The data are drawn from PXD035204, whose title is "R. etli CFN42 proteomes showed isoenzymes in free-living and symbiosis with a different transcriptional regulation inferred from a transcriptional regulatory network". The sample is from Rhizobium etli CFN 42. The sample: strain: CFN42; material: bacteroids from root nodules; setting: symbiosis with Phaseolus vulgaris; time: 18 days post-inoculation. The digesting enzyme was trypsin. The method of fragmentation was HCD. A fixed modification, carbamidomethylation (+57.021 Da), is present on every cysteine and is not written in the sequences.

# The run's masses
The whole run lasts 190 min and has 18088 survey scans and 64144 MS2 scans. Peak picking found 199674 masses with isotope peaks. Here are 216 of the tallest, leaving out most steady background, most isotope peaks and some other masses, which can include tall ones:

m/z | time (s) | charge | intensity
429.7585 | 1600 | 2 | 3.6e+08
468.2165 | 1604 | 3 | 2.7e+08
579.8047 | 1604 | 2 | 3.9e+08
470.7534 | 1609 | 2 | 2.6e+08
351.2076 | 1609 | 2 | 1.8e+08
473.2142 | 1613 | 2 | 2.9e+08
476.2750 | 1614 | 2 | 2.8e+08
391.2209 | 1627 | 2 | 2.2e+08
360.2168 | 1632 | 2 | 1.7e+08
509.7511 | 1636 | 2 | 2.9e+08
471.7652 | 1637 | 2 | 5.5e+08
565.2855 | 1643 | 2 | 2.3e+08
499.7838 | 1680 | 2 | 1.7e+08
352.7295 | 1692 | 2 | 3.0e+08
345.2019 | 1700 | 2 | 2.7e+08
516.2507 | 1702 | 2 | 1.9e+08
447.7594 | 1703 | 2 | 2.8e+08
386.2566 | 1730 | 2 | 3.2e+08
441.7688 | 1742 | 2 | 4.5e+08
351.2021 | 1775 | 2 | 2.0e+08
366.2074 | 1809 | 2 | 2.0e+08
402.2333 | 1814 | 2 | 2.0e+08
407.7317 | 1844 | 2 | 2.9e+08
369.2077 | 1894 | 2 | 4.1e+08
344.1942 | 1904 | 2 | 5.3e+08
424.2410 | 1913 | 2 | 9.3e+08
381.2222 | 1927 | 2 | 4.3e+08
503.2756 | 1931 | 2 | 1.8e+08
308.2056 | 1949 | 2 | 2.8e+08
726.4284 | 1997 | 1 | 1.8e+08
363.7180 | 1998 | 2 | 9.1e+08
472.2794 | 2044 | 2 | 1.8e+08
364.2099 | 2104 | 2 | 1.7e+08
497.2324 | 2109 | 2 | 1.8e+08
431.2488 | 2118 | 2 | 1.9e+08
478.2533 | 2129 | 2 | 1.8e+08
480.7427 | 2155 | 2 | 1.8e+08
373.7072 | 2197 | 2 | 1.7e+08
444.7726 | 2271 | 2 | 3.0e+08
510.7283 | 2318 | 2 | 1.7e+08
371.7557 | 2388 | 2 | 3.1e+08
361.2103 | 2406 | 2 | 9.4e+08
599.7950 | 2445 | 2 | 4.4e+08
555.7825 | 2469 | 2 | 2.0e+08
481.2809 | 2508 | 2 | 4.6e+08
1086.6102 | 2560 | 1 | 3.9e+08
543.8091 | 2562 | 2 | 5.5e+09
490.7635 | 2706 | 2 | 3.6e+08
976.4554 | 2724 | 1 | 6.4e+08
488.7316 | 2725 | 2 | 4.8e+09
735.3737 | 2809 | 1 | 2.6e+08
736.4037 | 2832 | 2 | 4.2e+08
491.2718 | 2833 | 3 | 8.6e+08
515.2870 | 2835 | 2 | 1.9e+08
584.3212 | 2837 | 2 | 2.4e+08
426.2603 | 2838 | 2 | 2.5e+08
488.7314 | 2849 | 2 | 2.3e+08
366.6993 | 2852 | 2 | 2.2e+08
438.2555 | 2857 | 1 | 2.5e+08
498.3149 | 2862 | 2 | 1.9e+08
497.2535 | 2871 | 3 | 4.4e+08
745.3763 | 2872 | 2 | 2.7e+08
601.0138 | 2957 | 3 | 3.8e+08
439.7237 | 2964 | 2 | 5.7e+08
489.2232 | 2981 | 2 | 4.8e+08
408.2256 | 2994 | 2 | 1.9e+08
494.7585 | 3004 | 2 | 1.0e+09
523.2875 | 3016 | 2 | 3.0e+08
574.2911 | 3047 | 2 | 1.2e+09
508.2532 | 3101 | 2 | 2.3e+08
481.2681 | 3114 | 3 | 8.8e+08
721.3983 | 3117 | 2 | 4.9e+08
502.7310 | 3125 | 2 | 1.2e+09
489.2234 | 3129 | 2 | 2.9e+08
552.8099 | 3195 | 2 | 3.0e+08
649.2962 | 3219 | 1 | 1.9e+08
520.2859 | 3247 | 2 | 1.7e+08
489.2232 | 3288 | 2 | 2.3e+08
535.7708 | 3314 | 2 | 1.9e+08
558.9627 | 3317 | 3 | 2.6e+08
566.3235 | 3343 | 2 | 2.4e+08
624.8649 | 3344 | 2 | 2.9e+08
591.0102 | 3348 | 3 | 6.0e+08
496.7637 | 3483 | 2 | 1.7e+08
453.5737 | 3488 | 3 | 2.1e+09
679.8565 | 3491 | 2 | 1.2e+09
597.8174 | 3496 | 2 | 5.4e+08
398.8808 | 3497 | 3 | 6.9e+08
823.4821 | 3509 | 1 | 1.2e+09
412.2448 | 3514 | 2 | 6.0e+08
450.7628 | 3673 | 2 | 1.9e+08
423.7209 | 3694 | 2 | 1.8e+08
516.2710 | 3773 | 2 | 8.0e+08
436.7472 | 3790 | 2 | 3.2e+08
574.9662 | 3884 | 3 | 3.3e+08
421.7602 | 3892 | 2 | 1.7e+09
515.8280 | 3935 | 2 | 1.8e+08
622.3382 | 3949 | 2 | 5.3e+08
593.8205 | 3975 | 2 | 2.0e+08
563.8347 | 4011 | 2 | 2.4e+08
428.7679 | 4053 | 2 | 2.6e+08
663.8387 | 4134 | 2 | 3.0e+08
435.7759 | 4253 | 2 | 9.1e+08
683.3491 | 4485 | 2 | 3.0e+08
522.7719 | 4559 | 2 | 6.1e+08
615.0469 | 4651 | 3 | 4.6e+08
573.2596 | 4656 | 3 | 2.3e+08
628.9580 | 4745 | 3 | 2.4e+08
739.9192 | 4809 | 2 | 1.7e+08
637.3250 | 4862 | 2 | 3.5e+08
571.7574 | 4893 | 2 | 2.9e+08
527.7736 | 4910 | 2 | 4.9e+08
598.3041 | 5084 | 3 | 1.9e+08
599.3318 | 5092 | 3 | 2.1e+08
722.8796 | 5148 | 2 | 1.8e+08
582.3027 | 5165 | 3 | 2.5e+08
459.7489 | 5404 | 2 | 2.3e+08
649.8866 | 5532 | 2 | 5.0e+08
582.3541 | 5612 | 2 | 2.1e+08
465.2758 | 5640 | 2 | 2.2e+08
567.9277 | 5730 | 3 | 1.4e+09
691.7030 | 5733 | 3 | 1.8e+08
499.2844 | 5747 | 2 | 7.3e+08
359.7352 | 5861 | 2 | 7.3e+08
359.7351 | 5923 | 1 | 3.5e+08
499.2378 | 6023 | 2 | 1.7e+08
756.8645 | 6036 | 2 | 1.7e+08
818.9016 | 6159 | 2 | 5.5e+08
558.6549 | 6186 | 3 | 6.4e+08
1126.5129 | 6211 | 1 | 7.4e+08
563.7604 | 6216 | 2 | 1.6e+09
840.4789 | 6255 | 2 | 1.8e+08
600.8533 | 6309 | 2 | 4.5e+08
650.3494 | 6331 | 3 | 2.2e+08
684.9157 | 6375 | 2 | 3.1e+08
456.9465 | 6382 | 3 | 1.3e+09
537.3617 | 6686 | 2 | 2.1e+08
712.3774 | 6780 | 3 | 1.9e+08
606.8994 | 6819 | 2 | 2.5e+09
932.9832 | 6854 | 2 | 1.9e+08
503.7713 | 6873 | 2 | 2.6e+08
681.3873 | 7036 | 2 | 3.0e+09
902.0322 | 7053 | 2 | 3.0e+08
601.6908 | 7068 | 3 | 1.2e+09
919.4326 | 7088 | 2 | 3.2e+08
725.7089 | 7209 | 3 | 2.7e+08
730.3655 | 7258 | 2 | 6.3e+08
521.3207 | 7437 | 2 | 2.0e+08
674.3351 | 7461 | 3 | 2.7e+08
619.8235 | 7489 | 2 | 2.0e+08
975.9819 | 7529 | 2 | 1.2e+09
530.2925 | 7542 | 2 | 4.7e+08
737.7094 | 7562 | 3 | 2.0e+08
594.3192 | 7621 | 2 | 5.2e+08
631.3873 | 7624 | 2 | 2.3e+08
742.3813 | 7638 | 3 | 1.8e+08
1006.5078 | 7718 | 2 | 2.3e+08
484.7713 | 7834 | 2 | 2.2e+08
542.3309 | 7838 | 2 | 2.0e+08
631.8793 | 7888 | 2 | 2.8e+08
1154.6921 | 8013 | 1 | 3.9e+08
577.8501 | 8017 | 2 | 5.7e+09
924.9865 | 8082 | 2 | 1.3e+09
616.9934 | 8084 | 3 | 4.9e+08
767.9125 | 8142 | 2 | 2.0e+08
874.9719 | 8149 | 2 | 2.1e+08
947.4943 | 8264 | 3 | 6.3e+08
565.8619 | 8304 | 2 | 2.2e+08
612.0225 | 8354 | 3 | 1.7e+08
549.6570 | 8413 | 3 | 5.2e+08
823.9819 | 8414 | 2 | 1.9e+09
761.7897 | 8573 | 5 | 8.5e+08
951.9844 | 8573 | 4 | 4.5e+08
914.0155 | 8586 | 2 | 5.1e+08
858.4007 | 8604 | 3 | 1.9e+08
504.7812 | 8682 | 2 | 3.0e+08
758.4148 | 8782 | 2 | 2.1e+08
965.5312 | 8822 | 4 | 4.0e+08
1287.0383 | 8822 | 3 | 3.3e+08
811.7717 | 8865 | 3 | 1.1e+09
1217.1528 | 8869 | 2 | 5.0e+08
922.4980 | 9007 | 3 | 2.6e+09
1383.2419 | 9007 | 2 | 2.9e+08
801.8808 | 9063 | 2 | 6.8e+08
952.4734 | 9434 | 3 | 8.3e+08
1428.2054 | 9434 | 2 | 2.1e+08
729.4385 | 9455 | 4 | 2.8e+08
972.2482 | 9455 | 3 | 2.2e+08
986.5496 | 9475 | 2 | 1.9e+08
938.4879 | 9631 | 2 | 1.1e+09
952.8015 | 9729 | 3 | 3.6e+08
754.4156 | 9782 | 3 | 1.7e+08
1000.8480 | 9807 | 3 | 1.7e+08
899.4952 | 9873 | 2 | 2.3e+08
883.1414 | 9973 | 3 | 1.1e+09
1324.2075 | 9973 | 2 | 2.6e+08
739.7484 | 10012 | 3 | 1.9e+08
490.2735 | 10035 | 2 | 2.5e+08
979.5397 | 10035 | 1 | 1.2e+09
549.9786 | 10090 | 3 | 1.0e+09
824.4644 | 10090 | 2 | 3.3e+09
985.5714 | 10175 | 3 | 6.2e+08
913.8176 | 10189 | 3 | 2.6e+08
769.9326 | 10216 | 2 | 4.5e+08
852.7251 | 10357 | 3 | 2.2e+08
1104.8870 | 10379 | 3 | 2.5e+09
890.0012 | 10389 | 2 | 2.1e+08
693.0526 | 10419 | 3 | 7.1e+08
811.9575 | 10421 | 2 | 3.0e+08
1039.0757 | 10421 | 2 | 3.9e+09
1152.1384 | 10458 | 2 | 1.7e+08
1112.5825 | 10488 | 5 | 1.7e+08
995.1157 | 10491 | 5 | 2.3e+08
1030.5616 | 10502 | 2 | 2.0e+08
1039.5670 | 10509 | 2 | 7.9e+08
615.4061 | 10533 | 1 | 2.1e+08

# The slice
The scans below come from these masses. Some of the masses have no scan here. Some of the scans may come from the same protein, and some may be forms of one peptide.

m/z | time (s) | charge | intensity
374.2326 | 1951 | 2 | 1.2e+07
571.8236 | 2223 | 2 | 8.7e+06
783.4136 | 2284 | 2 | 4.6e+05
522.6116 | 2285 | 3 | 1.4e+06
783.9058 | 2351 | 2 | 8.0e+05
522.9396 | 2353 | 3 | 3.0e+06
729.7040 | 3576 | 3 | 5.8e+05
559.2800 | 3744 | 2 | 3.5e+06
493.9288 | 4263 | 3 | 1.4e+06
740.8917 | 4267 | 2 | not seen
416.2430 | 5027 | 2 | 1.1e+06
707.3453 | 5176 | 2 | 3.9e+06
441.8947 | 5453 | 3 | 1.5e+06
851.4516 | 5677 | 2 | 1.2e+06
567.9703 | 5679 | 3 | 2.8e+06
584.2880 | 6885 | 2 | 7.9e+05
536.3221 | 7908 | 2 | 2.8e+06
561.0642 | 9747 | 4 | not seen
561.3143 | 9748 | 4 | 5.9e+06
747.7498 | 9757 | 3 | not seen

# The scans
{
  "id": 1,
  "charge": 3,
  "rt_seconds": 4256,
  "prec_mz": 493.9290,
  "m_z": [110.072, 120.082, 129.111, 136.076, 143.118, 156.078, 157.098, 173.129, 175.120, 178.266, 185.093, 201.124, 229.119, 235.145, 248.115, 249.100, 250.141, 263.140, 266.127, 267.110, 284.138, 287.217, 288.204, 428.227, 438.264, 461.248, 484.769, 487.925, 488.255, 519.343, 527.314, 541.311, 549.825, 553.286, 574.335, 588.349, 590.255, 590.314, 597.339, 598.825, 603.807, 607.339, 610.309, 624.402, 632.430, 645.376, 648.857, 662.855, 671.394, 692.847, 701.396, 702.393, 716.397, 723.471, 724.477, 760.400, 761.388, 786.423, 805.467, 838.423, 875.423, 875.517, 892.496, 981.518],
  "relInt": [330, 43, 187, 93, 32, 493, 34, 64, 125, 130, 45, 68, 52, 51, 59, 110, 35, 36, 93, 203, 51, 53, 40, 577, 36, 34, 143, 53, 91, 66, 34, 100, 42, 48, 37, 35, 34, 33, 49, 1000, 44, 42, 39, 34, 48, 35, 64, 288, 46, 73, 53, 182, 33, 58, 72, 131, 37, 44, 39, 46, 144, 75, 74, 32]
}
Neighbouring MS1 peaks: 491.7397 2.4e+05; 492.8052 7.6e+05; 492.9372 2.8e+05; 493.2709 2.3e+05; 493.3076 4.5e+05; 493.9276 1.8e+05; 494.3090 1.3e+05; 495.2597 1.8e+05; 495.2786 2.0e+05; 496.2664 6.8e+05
Leading candidate: RRGEAIGDLLDQH, near certain, 99%
Ion assignments: 110.072 is Imm-H, 156.078 is y_1, 201.124 is DL-28 internal, 229.119 is DL internal, 248.115 is y_4-17^2, 250.141 is b_4^2, 266.127 is y_2-18, 267.110 is y_2-17, 284.138 is y_2, 428.227 is b_8^2, 484.769 is b_9^2, 487.925 is precursor-18^3, 488.255 is precursor-17^3, 541.311 is b_10^2, 553.286 is b_5-17, 590.314 is b_11-17^2, 598.825 is b_11^2, 662.855 is b_12^2, 838.423 is b_8-17

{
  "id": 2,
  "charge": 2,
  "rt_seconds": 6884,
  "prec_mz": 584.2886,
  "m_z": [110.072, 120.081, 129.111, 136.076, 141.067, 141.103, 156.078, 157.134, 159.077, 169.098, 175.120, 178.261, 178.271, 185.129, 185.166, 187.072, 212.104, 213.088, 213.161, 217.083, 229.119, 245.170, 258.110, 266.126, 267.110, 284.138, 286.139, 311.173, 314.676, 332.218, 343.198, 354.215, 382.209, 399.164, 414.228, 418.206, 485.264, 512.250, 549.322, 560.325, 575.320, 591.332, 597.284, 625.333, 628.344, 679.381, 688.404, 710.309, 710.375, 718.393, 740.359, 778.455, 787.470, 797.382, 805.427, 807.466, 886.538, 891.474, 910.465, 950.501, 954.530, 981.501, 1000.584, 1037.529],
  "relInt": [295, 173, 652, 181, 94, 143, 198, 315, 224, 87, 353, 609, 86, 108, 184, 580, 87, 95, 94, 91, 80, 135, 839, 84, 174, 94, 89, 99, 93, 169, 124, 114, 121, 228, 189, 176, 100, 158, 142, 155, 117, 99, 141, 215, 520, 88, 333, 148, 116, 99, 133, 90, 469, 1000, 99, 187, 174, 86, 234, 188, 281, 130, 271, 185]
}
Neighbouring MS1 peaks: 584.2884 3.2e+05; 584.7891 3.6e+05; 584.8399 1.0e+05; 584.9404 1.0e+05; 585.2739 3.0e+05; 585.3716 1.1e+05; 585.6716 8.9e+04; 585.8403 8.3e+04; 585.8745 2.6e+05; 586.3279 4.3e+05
Leading candidate: GEAIGDLLDQH, near certain, 99%
Ion assignments: 110.072 is Imm-H, 156.078 is y_1, 159.077 is a_2, 187.072 is b_2, 258.110 is b_3, 266.126 is y_2-18, 267.110 is y_2-17, 284.138 is y_2, 286.139 is IGD internal, 399.164 is y_3, 512.250 is y_4, 625.333 is y_5, 740.359 is y_6, 797.382 is y_7, 910.465 is y_8, 981.501 is y_9
Looks chimeric with: APNVVLDAITR/2 at m/z 584.84, with 169.098 is b_2, 175.120 is y_1, 382.209 is b_4, 575.320 is y_5, 688.404 is y_6, 787.470 is y_7, 886.538 is y_8, 1000.584 is y_9

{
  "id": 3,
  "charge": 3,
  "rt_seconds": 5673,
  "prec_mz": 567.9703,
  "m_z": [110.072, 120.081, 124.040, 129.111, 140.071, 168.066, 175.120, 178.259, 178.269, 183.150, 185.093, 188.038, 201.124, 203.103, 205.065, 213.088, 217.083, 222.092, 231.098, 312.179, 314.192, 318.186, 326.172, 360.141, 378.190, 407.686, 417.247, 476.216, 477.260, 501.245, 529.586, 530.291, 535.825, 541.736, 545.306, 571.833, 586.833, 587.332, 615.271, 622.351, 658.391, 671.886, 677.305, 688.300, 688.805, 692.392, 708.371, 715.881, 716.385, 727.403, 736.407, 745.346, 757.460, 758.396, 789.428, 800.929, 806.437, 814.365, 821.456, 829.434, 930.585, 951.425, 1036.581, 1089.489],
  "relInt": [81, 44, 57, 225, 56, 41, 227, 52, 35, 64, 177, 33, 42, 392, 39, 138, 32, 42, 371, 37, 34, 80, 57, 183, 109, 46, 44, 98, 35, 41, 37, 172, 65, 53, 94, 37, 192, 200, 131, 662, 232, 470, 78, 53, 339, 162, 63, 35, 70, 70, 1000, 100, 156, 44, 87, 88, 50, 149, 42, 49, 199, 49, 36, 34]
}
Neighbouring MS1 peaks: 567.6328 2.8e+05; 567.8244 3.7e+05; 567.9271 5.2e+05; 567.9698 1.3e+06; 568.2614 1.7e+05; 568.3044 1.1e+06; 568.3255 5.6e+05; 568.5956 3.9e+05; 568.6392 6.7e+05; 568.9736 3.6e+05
Leading candidate: TEEVAINRPGEAFLR, near certain, 99%
Ion assignments: 120.081 is Imm-F, 175.120 is y_1, 203.103 is a_2, 213.088 is b_2-18, 231.098 is b_2, 360.141 is b_3, 530.291 is y_9^2, 586.833 is y_10^2, 587.332 is y_10^2 13C, 622.351 is y_11^2, 671.886 is y_12^2, 727.403 is y_13-18^2, 736.407 is y_13^2, 789.428 is y_7, 800.929 is y_14^2
Looks chimeric with: DPIFFMHHCNIDR/3 at m/z 567.93, with 326.172 is b_3, 677.305 is y_5, 814.365 is y_6, 951.425 is y_7

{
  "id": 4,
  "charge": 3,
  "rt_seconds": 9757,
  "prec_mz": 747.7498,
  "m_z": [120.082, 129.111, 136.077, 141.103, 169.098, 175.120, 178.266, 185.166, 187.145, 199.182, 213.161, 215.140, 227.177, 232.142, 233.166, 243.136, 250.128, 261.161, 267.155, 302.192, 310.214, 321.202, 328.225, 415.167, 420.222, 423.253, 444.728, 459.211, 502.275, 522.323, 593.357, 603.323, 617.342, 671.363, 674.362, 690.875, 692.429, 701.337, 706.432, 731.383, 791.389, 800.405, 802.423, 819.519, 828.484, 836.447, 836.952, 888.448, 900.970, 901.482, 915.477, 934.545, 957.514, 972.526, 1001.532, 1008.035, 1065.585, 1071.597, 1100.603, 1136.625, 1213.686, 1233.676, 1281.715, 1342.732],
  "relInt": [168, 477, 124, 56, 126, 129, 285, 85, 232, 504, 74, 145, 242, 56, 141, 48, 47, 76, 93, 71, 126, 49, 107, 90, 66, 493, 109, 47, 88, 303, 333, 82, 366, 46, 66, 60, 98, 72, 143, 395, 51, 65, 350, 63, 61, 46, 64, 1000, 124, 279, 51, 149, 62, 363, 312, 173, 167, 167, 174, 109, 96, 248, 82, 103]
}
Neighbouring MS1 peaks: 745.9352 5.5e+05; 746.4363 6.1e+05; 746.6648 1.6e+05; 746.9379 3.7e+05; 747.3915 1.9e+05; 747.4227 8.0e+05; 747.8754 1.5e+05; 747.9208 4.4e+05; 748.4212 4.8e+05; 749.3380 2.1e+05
Leading candidate: LITIEDTLELVIPHENHVR, near certain, 99%
Ion assignments: 175.120 is y_1, 199.182 is a_2, 227.177 is b_2, 310.214 is b_3-18, 328.225 is b_3, 444.728 is y_7^2, 459.211 is TIED internal, 791.389 is y_6, 836.447 is y_14^2, 836.952 is y_14^2 13C, 888.448 is y_7, 900.970 is y_15^2, 957.514 is y_16^2, 1001.532 is y_8, 1008.035 is y_17^2, 1100.603 is y_9, 1213.686 is y_10, 1342.732 is y_11

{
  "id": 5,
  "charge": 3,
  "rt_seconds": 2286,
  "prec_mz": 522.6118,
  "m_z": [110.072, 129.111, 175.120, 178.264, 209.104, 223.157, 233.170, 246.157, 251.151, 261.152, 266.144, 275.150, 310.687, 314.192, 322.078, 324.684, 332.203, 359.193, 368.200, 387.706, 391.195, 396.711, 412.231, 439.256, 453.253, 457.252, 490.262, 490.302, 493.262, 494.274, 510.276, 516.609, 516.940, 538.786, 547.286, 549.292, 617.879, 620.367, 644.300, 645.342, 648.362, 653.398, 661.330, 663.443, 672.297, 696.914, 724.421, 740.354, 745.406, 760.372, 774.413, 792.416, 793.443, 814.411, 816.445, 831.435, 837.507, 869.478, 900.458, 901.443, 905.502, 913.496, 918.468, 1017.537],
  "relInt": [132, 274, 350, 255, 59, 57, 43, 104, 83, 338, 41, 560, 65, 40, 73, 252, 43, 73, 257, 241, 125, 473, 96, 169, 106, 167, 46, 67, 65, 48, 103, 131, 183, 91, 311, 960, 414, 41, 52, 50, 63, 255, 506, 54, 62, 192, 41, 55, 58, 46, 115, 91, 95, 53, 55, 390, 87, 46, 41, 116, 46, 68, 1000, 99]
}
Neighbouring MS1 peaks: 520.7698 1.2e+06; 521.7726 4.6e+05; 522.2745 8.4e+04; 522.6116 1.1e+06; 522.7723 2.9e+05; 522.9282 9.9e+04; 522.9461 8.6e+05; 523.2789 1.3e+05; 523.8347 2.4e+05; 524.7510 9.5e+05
Leading candidate: RPASHVSGLNGVTDR, near certain, 99%
Ion assignments: 110.072 is Imm-H, 175.120 is y_1, 266.144 is b_5-18^2, 275.150 is b_5^2, 324.684 is b_6^2, 359.193 is b_7-18^2, 368.200 is b_7^2, 391.195 is y_3, 396.711 is b_8^2, 412.231 is b_4, 453.253 is b_9^2, 490.262 is y_4, 510.276 is b_10^2, 516.609 is precursor-18^3, 516.940 is precursor-17^3, 538.786 is b_11^2, 547.286 is y_5, 549.292 is b_5, 620.367 is a_6, 644.300 is y_6-17, 648.362 is b_6, 661.330 is y_6, 774.413 is y_7, 792.416 is b_8, 814.411 is y_8-17, 831.435 is y_8, 900.458 is y_9-18, 901.443 is y_9-17, 905.502 is b_9, 918.468 is y_9, 1017.537 is y_10

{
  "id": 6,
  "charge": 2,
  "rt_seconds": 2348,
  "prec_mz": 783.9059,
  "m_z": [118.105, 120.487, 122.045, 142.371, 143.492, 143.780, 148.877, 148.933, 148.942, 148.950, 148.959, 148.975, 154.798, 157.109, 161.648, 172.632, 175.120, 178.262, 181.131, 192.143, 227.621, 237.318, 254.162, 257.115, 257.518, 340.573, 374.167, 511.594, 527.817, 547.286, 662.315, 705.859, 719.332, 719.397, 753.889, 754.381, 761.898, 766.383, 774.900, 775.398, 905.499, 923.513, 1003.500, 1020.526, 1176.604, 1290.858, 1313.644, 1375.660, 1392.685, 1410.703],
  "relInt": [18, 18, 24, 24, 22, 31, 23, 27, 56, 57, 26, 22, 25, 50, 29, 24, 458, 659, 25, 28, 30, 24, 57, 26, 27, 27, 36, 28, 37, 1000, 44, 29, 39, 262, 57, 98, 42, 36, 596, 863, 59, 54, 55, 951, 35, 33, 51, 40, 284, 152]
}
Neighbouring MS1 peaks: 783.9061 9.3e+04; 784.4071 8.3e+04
Compared with scan 5, this peptide measures about 0.98 Da heavier. Shared peaks include scan 5's b_9, y_1 and y_5. Moved by the same mass: that scan's y_6 to 662.315, y_7 to 775.398.
Leading candidate: RPASHVSGLN[Deamidated]GVTDR, near certain, 99%
Ion assignments: 157.109 is y_1-18, 175.120 is y_1, 254.162 is b_2, 374.167 is y_3-17, 547.286 is y_5, 662.315 is y_6, 705.859 is y_14^2, 774.900 is precursor-18^2, 775.398 is y_7, 905.499 is b_9, 1003.500 is b_10-17, 1020.526 is b_10, 1313.644 is y_13, 1375.660 is b_14-17, 1392.685 is b_14, 1410.703 is y_14

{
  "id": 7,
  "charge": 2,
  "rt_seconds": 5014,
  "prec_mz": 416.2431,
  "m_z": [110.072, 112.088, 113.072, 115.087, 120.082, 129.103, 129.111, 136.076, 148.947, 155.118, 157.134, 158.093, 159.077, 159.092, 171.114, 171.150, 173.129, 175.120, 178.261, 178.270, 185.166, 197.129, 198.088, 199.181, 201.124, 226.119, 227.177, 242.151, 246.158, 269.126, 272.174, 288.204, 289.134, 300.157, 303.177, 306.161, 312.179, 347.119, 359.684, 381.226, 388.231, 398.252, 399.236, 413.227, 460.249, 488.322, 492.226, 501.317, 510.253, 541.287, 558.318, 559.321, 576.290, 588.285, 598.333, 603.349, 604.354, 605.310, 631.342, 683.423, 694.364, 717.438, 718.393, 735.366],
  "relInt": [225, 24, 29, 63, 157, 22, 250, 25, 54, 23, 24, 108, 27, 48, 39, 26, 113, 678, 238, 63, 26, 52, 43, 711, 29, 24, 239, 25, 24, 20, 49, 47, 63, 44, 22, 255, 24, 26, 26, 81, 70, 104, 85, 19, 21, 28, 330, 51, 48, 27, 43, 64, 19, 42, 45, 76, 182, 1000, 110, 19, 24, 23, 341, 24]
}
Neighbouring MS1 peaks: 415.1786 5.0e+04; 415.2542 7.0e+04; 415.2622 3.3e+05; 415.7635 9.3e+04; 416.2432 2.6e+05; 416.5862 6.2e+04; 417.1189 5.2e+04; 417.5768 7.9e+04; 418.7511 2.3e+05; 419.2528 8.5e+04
Leading candidate: ILLGEMR, near certain, 98%
Ion assignments: 112.088 is Imm-R-17, 158.093 is y_1-17, 171.114 is LG internal, 175.120 is y_1, 199.181 is a_2, 227.177 is b_2, 289.134 is y_2-17, 300.157 is LGE internal, 306.161 is y_2, 492.226 is y_4, 588.285 is y_5-17, 605.310 is y_5, 718.393 is y_6

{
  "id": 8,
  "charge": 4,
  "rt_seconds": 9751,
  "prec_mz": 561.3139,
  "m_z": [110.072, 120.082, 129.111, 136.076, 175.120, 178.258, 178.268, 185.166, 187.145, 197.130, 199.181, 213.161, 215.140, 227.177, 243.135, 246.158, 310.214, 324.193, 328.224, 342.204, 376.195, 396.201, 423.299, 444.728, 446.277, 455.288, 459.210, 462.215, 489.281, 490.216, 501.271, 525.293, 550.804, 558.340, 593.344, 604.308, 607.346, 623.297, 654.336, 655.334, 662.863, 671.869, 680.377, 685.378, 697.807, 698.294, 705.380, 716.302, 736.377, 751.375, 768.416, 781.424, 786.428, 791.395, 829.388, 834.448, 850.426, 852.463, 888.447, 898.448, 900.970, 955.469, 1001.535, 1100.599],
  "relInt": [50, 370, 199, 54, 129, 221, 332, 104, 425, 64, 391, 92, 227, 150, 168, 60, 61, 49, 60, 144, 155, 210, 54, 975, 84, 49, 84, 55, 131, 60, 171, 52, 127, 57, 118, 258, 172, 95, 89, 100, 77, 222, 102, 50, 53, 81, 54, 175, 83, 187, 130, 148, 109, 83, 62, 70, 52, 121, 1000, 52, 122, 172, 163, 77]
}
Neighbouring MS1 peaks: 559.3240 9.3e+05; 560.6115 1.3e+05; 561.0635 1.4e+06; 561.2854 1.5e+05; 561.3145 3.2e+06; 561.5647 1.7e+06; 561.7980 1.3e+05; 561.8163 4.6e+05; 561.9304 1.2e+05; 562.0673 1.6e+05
Leading candidate: LITIEDTLELVIPHENHVR at M+1, near certain, 99%
Ion assignments: 110.072 is Imm-H, 175.120 is y_1, 185.166 is LV-28 internal, 187.145 is IT-28 internal, 197.130 is IT-18 internal, 199.181 is a_2, 213.161 is LV internal, 215.140 is IT internal, 227.177 is b_2, 243.135 is IE internal, 310.214 is b_3-18, 324.193 is ELV-18 internal, 328.224 is b_3, 342.204 is ELV internal, 396.201 is y_6^2, 423.299 is b_4-18, 444.728 is y_7^2, 455.288 is LELV internal, 459.210 is TIED internal, 501.271 is y_8^2, 525.293 is y_4, 550.804 is y_9^2, 607.346 is y_10^2, 654.336 is y_5, 655.334 is y_5 13C, 662.863 is y_11-18^2, 671.869 is y_11^2, 685.378 is b_6, 768.416 is b_7-18, 786.428 is b_7, 791.395 is y_6, 888.447 is y_7, 900.970 is y_15^2, 1001.535 is y_8, 1100.599 is y_9

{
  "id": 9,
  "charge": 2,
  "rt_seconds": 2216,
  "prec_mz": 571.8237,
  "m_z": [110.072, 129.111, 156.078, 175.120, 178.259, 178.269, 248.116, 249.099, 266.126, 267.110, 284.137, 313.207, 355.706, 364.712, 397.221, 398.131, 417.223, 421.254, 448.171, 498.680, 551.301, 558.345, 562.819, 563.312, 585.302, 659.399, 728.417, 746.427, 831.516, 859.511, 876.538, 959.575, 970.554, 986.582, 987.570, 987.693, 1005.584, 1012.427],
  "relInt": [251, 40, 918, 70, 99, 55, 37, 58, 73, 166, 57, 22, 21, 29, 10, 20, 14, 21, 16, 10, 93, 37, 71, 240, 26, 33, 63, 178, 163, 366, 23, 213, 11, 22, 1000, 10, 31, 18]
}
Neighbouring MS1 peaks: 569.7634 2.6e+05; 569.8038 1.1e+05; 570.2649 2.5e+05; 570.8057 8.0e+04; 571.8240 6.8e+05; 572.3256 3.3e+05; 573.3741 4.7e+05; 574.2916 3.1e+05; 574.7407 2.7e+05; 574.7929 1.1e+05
Leading candidate: unidentified

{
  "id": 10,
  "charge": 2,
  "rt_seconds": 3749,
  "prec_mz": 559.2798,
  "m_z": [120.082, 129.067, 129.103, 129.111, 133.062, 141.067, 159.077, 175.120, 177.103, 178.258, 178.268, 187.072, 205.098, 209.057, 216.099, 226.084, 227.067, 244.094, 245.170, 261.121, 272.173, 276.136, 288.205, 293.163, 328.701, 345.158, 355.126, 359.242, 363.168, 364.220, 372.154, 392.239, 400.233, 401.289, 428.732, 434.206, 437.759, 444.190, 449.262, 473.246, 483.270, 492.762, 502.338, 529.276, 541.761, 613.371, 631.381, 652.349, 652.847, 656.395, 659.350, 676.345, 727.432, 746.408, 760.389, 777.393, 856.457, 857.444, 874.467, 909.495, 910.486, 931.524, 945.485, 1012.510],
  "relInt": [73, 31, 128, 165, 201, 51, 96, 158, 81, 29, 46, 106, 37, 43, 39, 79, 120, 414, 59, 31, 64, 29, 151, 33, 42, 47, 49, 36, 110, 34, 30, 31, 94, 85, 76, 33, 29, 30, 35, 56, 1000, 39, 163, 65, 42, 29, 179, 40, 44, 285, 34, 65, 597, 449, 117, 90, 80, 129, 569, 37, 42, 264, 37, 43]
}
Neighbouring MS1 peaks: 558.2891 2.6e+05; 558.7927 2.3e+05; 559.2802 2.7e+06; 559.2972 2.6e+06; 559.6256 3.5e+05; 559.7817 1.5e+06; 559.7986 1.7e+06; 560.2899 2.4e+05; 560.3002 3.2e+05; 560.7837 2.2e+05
Leading candidate: DQQDETILR, near certain, 99%
Ion assignments: 175.120 is y_1, 216.099 is a_2, 226.084 is b_2-18, 227.067 is b_2-17, 244.094 is b_2, 288.205 is y_2, 355.126 is b_3-17, 372.154 is b_3, 401.289 is y_3, 428.732 is y_7-18^2, 492.762 is y_8-18^2, 502.338 is y_4, 613.371 is y_5-18, 631.381 is y_5, 746.408 is y_6, 856.457 is y_7-18, 857.444 is y_7-17, 874.467 is y_7

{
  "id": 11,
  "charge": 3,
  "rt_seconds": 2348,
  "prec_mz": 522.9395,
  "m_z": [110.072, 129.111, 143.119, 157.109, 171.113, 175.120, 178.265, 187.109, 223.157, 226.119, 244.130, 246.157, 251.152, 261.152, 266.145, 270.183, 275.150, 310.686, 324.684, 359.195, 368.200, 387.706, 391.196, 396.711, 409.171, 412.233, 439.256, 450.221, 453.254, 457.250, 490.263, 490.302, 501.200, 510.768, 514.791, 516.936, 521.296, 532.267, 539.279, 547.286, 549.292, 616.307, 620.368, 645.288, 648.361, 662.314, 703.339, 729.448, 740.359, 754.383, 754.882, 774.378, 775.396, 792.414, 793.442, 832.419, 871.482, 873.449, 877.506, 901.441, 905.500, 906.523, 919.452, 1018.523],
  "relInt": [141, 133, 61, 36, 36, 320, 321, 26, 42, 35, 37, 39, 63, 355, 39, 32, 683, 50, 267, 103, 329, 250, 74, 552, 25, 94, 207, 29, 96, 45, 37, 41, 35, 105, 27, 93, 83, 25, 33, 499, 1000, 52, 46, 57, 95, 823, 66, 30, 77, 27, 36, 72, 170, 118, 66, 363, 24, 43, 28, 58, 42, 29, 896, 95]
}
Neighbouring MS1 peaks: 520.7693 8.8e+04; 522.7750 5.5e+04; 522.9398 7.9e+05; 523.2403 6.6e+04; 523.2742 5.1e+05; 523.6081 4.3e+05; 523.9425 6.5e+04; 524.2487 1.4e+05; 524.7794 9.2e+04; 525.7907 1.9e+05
The same neutral mass as scan 6, at another charge and at about the same time. Recurring here: that scan's b_9, y_1, y_5, y_6 and y_7.
Leading candidate: RPASHVSGLN[Deamidated]GVTDR, near certain, 99%
Ion assignments: 110.072 is Imm-H, 143.119 is GL-28 internal, 157.109 is y_1-18, 171.113 is GL internal, 175.120 is y_1, 187.109 is VS internal, 226.119 is VSG-18 internal, 244.130 is VSG internal, 266.145 is b_5-18^2, 275.150 is b_5^2, 324.684 is b_6^2, 359.195 is b_7-18^2, 368.200 is b_7^2, 387.706 is b_8-18^2, 391.196 is y_3, 396.711 is b_8^2, 412.233 is b_4, 453.254 is b_9^2, 490.263 is y_4, 510.768 is b_10^2, 516.936 is precursor-18^3, 521.296 is a_5, 532.267 is b_5-17, 539.279 is b_11^2, 547.286 is y_5, 549.292 is b_5, 620.368 is a_6, 645.288 is y_6-17, 648.361 is b_6, 662.314 is y_6, 775.396 is y_7, 792.414 is b_8, 832.419 is y_8, 877.506 is a_9, 901.441 is y_9-18, 905.500 is b_9, 919.452 is y_9, 1018.523 is y_10

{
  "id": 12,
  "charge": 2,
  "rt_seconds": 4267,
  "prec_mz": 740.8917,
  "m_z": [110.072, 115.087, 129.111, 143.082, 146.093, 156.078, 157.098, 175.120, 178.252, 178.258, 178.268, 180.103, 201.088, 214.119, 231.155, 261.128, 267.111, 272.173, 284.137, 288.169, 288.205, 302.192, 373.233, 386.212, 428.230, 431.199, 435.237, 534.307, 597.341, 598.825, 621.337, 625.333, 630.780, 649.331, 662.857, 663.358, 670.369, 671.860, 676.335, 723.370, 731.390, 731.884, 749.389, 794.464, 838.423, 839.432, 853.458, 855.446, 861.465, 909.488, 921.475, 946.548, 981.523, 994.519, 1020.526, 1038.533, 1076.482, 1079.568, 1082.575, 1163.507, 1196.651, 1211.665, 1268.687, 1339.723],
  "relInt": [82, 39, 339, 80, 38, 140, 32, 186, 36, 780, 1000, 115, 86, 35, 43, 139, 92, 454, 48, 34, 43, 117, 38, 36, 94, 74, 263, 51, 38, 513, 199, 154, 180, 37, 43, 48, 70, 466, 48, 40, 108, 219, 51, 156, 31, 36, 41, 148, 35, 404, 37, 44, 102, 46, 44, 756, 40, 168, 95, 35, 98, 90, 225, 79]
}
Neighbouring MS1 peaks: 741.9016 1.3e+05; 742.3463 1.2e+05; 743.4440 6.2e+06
Leading candidate: RRGEAIGDLLDQH at M+1, long shot, 25%
Ion assignments: 110.072 is Imm-H, 156.078 is y_1, 267.111 is y_2-17, 284.137 is y_2, 428.230 is b_8^2, 598.825 is b_11^2, 625.333 is y_5, 662.857 is b_12^2, 663.358 is b_12^2 13C, 731.390 is precursor-18^2, 731.884 is precursor-17^2, 838.423 is b_8-17, 839.432 is b_8-17 13C, 855.446 is b_8, 1196.651 is b_11

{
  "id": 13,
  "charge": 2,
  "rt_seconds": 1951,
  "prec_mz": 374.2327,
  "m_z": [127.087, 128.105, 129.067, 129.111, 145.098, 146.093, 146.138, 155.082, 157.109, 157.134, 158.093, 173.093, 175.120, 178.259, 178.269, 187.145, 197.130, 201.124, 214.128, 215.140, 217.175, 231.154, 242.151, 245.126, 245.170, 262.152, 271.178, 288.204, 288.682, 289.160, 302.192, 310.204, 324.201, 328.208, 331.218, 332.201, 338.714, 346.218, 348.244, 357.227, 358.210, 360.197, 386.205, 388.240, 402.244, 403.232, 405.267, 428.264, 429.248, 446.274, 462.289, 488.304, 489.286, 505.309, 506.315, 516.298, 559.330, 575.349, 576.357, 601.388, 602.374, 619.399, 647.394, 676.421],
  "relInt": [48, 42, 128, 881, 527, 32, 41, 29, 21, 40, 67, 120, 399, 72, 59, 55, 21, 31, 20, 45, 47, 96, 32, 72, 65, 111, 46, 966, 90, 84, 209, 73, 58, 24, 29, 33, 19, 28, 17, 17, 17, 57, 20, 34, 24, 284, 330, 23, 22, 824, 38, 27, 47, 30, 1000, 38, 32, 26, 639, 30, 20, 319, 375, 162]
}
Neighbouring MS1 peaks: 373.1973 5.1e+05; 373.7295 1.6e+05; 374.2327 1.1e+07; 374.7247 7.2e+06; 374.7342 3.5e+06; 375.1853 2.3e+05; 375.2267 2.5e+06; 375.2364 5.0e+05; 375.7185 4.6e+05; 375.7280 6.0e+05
Leading candidate: unidentified

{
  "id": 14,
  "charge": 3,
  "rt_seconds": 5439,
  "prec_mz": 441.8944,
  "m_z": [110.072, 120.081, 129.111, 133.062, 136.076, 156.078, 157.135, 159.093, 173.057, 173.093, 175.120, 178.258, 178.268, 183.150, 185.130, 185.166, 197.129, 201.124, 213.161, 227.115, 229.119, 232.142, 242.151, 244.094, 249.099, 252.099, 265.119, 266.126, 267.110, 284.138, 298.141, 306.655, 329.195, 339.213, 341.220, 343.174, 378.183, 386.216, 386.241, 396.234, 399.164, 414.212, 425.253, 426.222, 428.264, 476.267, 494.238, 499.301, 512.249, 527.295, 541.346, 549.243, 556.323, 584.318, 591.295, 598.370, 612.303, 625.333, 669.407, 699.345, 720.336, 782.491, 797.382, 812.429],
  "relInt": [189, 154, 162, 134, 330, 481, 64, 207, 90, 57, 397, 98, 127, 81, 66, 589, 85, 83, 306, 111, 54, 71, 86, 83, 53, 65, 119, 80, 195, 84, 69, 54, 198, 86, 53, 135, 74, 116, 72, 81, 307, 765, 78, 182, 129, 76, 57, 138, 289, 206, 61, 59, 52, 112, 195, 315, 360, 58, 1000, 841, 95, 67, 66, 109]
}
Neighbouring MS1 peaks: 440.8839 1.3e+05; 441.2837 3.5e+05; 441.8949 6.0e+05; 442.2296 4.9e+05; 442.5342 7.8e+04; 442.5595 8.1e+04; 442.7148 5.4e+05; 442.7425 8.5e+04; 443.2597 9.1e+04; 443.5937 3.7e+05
Relative to scan 2, this peptide measures about 156.10 Da heavier. Recurring here: that scan's y_1, y_2, y_3, y_4, y_5 and y_7. Moved by the same mass: scan 2's b_2 to 343.174 (b_3 here), b_3 to 414.212 (b_4 here).
Leading candidate: RGEAIGDLLDQH, near certain, 99%
Ion assignments: 110.072 is Imm-H, 156.078 is y_1, 242.151 is AIG internal, 266.126 is y_2-18, 267.110 is y_2-17, 284.138 is y_2, 343.174 is b_3, 386.216 is a_4, 399.164 is y_3, 414.212 is b_4, 494.238 is y_4-18, 499.301 is a_5, 512.249 is y_4, 527.295 is b_5, 556.323 is a_6, 584.318 is b_6, 625.333 is y_5, 699.345 is b_7, 797.382 is y_7, 812.429 is b_8
Looks chimeric with: VLAGLVPGR/2 at m/z 441.28, with 175.120 is y_1, 213.161 is b_2, 232.142 is y_2, 329.195 is y_3, 341.220 is b_4, 428.264 is y_4, 541.346 is y_5, 598.370 is y_6, 669.407 is y_7, 782.491 is y_8

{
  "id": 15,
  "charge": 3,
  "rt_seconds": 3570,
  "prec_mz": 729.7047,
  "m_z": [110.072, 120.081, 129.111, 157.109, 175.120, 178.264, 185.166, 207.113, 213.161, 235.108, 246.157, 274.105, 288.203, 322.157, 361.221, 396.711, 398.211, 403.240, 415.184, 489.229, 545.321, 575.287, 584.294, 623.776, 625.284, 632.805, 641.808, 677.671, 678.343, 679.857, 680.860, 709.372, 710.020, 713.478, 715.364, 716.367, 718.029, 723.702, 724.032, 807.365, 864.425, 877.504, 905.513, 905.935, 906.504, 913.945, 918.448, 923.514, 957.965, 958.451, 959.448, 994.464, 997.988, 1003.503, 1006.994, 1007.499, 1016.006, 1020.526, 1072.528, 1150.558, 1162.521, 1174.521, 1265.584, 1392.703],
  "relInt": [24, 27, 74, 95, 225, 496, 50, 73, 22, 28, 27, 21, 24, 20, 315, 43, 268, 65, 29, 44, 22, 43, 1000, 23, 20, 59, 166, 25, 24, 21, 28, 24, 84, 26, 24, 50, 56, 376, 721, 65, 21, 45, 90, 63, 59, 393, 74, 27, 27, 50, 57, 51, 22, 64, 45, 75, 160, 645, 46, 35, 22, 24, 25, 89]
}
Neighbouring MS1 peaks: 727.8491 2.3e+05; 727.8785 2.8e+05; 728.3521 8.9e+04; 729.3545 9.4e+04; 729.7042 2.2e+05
Against scan 6, the neutral mass is about 620.30 Da heavier. Shared peaks include scan 6's b_10, b_14 and y_1. Moved by the same mass, divided by the ion's charge: that scan's y_14^2 to 1016.006 (y_19^2 here).
Leading candidate: RPASHVSGLN[Deamidated]GVTDRYDVSR, very likely, 90%
Ion assignments: 110.072 is Imm-H, 157.109 is y_1-18, 175.120 is y_1, 361.221 is y_3, 396.711 is b_8^2, 398.211 is y_6^2, 575.287 is y_10-18^2, 584.294 is y_10^2, 632.805 is y_11-18^2, 641.808 is y_11^2, 677.671 is y_19^3, 723.702 is precursor-18^3, 724.032 is precursor-17^3, 913.945 is b_17^2, 994.464 is y_8-17, 997.988 is b_19-18^2, 1003.503 is b_10-17, 1006.994 is b_19^2, 1007.499 is y_19-17^2, 1016.006 is y_19^2, 1020.526 is b_10, 1150.558 is y_10-17, 1265.584 is y_11-17, 1392.703 is b_14

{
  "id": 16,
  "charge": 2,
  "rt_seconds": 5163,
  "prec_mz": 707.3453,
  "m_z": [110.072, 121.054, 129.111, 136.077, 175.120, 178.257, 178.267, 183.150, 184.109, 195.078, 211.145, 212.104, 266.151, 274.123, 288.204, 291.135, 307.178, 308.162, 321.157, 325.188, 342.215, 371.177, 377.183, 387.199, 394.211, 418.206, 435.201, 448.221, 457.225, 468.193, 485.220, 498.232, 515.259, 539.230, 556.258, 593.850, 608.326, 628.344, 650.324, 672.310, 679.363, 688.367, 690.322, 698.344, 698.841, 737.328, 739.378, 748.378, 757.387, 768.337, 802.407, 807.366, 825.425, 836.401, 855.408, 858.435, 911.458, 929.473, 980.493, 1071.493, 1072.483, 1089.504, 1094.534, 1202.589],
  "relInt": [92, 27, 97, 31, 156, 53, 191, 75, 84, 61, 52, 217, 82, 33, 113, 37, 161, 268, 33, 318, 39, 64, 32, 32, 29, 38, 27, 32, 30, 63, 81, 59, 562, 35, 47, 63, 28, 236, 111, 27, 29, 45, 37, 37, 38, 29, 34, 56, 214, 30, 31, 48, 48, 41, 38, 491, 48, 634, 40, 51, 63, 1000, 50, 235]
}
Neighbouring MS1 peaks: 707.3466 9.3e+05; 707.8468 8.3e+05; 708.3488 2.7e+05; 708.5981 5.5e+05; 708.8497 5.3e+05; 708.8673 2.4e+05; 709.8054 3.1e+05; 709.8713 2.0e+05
Leading candidate: NPLCATELPGGER, near certain, 99%
Ion assignments: 175.120 is y_1, 183.150 is PL-28 internal, 184.109 is a_2, 195.078 is b_2-17, 211.145 is PL internal, 212.104 is b_2, 274.123 is LC internal, 307.178 is b_3-18, 308.162 is b_3-17, 325.188 is b_3, 371.177 is PLC internal, 418.206 is y_4, 457.225 is a_4, 468.193 is b_4-17, 485.220 is b_4, 498.232 is y_5-17, 515.259 is y_5, 539.230 is b_5-17, 556.258 is b_5, 628.344 is y_6, 650.324 is y_12^2, 672.310 is PLCATE internal, 698.344 is precursor-18^2, 698.841 is precursor-18^2 13C, 739.378 is y_7-18, 757.387 is y_7, 768.337 is b_7-18, 858.435 is y_8, 911.458 is y_9-18, 929.473 is y_9, 1071.493 is y_10-18, 1072.483 is y_10-17, 1089.504 is y_10, 1202.589 is y_11

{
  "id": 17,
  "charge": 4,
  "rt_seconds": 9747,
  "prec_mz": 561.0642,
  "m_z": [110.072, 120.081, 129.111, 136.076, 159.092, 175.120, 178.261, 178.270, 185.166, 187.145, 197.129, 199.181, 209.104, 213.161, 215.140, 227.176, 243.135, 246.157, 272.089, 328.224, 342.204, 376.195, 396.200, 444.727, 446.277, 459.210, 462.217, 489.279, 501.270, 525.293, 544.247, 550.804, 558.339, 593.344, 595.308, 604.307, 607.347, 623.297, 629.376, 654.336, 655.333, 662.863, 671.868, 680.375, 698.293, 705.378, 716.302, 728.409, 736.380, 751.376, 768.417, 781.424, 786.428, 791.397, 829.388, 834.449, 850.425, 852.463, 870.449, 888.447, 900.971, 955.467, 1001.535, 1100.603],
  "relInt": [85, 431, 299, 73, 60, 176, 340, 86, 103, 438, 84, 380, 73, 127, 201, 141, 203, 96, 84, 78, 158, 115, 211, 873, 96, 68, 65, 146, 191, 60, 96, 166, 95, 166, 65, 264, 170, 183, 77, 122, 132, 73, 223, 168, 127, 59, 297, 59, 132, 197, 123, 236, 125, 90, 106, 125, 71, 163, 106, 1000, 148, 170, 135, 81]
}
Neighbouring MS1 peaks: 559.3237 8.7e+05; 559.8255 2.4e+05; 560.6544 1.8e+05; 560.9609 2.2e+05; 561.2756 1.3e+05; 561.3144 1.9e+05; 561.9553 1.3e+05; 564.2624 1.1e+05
Same neutral mass as scan 4, in a different charge state and at about the same time. Recurring here: that scan's b_3, y_1, y_6, y_7, y_7^2, y_8, y_9 and y_15^2.
Leading candidate: LITIEDTLELVIPHENHVR, near certain, 99%
Ion assignments: 110.072 is Imm-H, 175.120 is y_1, 185.166 is LV-28 internal, 187.145 is IT-28 internal, 197.129 is IT-18 internal, 199.181 is a_2, 213.161 is LV internal, 215.140 is IT internal, 227.176 is b_2, 243.135 is IE internal, 328.224 is b_3, 342.204 is ELV internal, 396.200 is y_6^2, 444.727 is y_7^2, 459.210 is TIED internal, 501.270 is y_8^2, 525.293 is y_4, 550.804 is y_9^2, 607.347 is y_10^2, 654.336 is y_5, 662.863 is y_11-18^2, 671.868 is y_11^2, 728.409 is y_12^2, 768.417 is b_7-18, 786.428 is b_7, 791.397 is y_6, 888.447 is y_7, 900.971 is y_15^2, 1001.535 is y_8, 1100.603 is y_9

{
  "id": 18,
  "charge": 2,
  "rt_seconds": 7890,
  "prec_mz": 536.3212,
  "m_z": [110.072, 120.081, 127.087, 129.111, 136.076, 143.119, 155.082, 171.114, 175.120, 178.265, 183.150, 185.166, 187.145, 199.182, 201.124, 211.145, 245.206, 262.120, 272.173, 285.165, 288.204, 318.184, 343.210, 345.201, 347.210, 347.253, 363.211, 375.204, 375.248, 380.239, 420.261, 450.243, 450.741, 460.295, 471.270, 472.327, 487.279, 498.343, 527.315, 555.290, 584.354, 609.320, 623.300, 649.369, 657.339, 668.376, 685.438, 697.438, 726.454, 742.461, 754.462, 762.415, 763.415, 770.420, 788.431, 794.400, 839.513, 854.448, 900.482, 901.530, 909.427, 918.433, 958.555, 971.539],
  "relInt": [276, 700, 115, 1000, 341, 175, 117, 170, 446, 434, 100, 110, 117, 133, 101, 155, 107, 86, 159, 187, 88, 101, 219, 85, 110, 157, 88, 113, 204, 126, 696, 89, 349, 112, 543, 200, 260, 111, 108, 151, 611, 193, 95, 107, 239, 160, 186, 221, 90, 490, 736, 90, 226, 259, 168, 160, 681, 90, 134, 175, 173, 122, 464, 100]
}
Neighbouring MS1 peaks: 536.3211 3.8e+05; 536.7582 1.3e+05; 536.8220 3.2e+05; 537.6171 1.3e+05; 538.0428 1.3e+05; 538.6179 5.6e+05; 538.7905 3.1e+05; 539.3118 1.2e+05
Leading candidate: LGFGLIQAPR, near certain, 99%
Ion assignments: 120.081 is Imm-F, 143.119 is a_2, 171.114 is b_2, 175.120 is y_1, 262.120 is GFG internal, 272.173 is y_2, 318.184 is b_3, 343.210 is y_3, 347.210 is a_4, 375.204 is b_4, 471.270 is y_4, 527.315 is precursor-18^2, 584.354 is y_5, 697.438 is y_6, 754.462 is y_7, 901.530 is y_8, 958.555 is y_9

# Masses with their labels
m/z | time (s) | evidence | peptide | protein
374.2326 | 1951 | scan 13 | unknown | -
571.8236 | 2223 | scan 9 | unknown | -
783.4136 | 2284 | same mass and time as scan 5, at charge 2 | RPASHVSGLNGVTDR | virB11a
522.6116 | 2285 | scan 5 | RPASHVSGLNGVTDR | virB11a
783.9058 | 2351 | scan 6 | RPASHVSGLN[Deamidated]GVTDR | virB11a
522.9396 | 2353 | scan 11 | RPASHVSGLN[Deamidated]GVTDR | virB11a
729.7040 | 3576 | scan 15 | RPASHVSGLN[Deamidated]GVTDRYDVSR | virB11a
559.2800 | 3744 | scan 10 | DQQDETILR | virB11a
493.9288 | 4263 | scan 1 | RRGEAIGDLLDQH | virB11a
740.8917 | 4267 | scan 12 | RRGEAIGDLLDQH at M+1 (only a guess) | virB11a, if the peptide is right
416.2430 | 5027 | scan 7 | ILLGEMR | virB11a
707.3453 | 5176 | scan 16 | NPLCATELPGGER | virB11a
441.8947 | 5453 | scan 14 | RGEAIGDLLDQH | virB11a
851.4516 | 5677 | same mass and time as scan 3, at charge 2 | TEEVAINRPGEAFLR | virB11a
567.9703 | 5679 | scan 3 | TEEVAINRPGEAFLR | virB11a
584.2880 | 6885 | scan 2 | GEAIGDLLDQH | virB11a
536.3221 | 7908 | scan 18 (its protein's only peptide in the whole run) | LGFGLIQAPR | HTH-type transcriptional regulator TtuA (Q2JZF0) (rests on one peptide)
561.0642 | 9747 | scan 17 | LITIEDTLELVIPHENHVR | virB11a
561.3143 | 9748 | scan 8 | LITIEDTLELVIPHENHVR at M+1 | virB11a
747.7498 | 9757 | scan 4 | LITIEDTLELVIPHENHVR | virB11a

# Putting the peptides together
- Scans 1, 2, 3, 4, 5, 6, 7, 8, 10, 11, 14, 15, 16 and 17: 10 peptides of Type IV secretion system protein (virB11a, Q2K2E2). These scans cover residues 23-37, 73-85, 105-124, 136-144, 192-210, 240-246 and 332-344 of its 344 residues. Scan 12 may belong here too.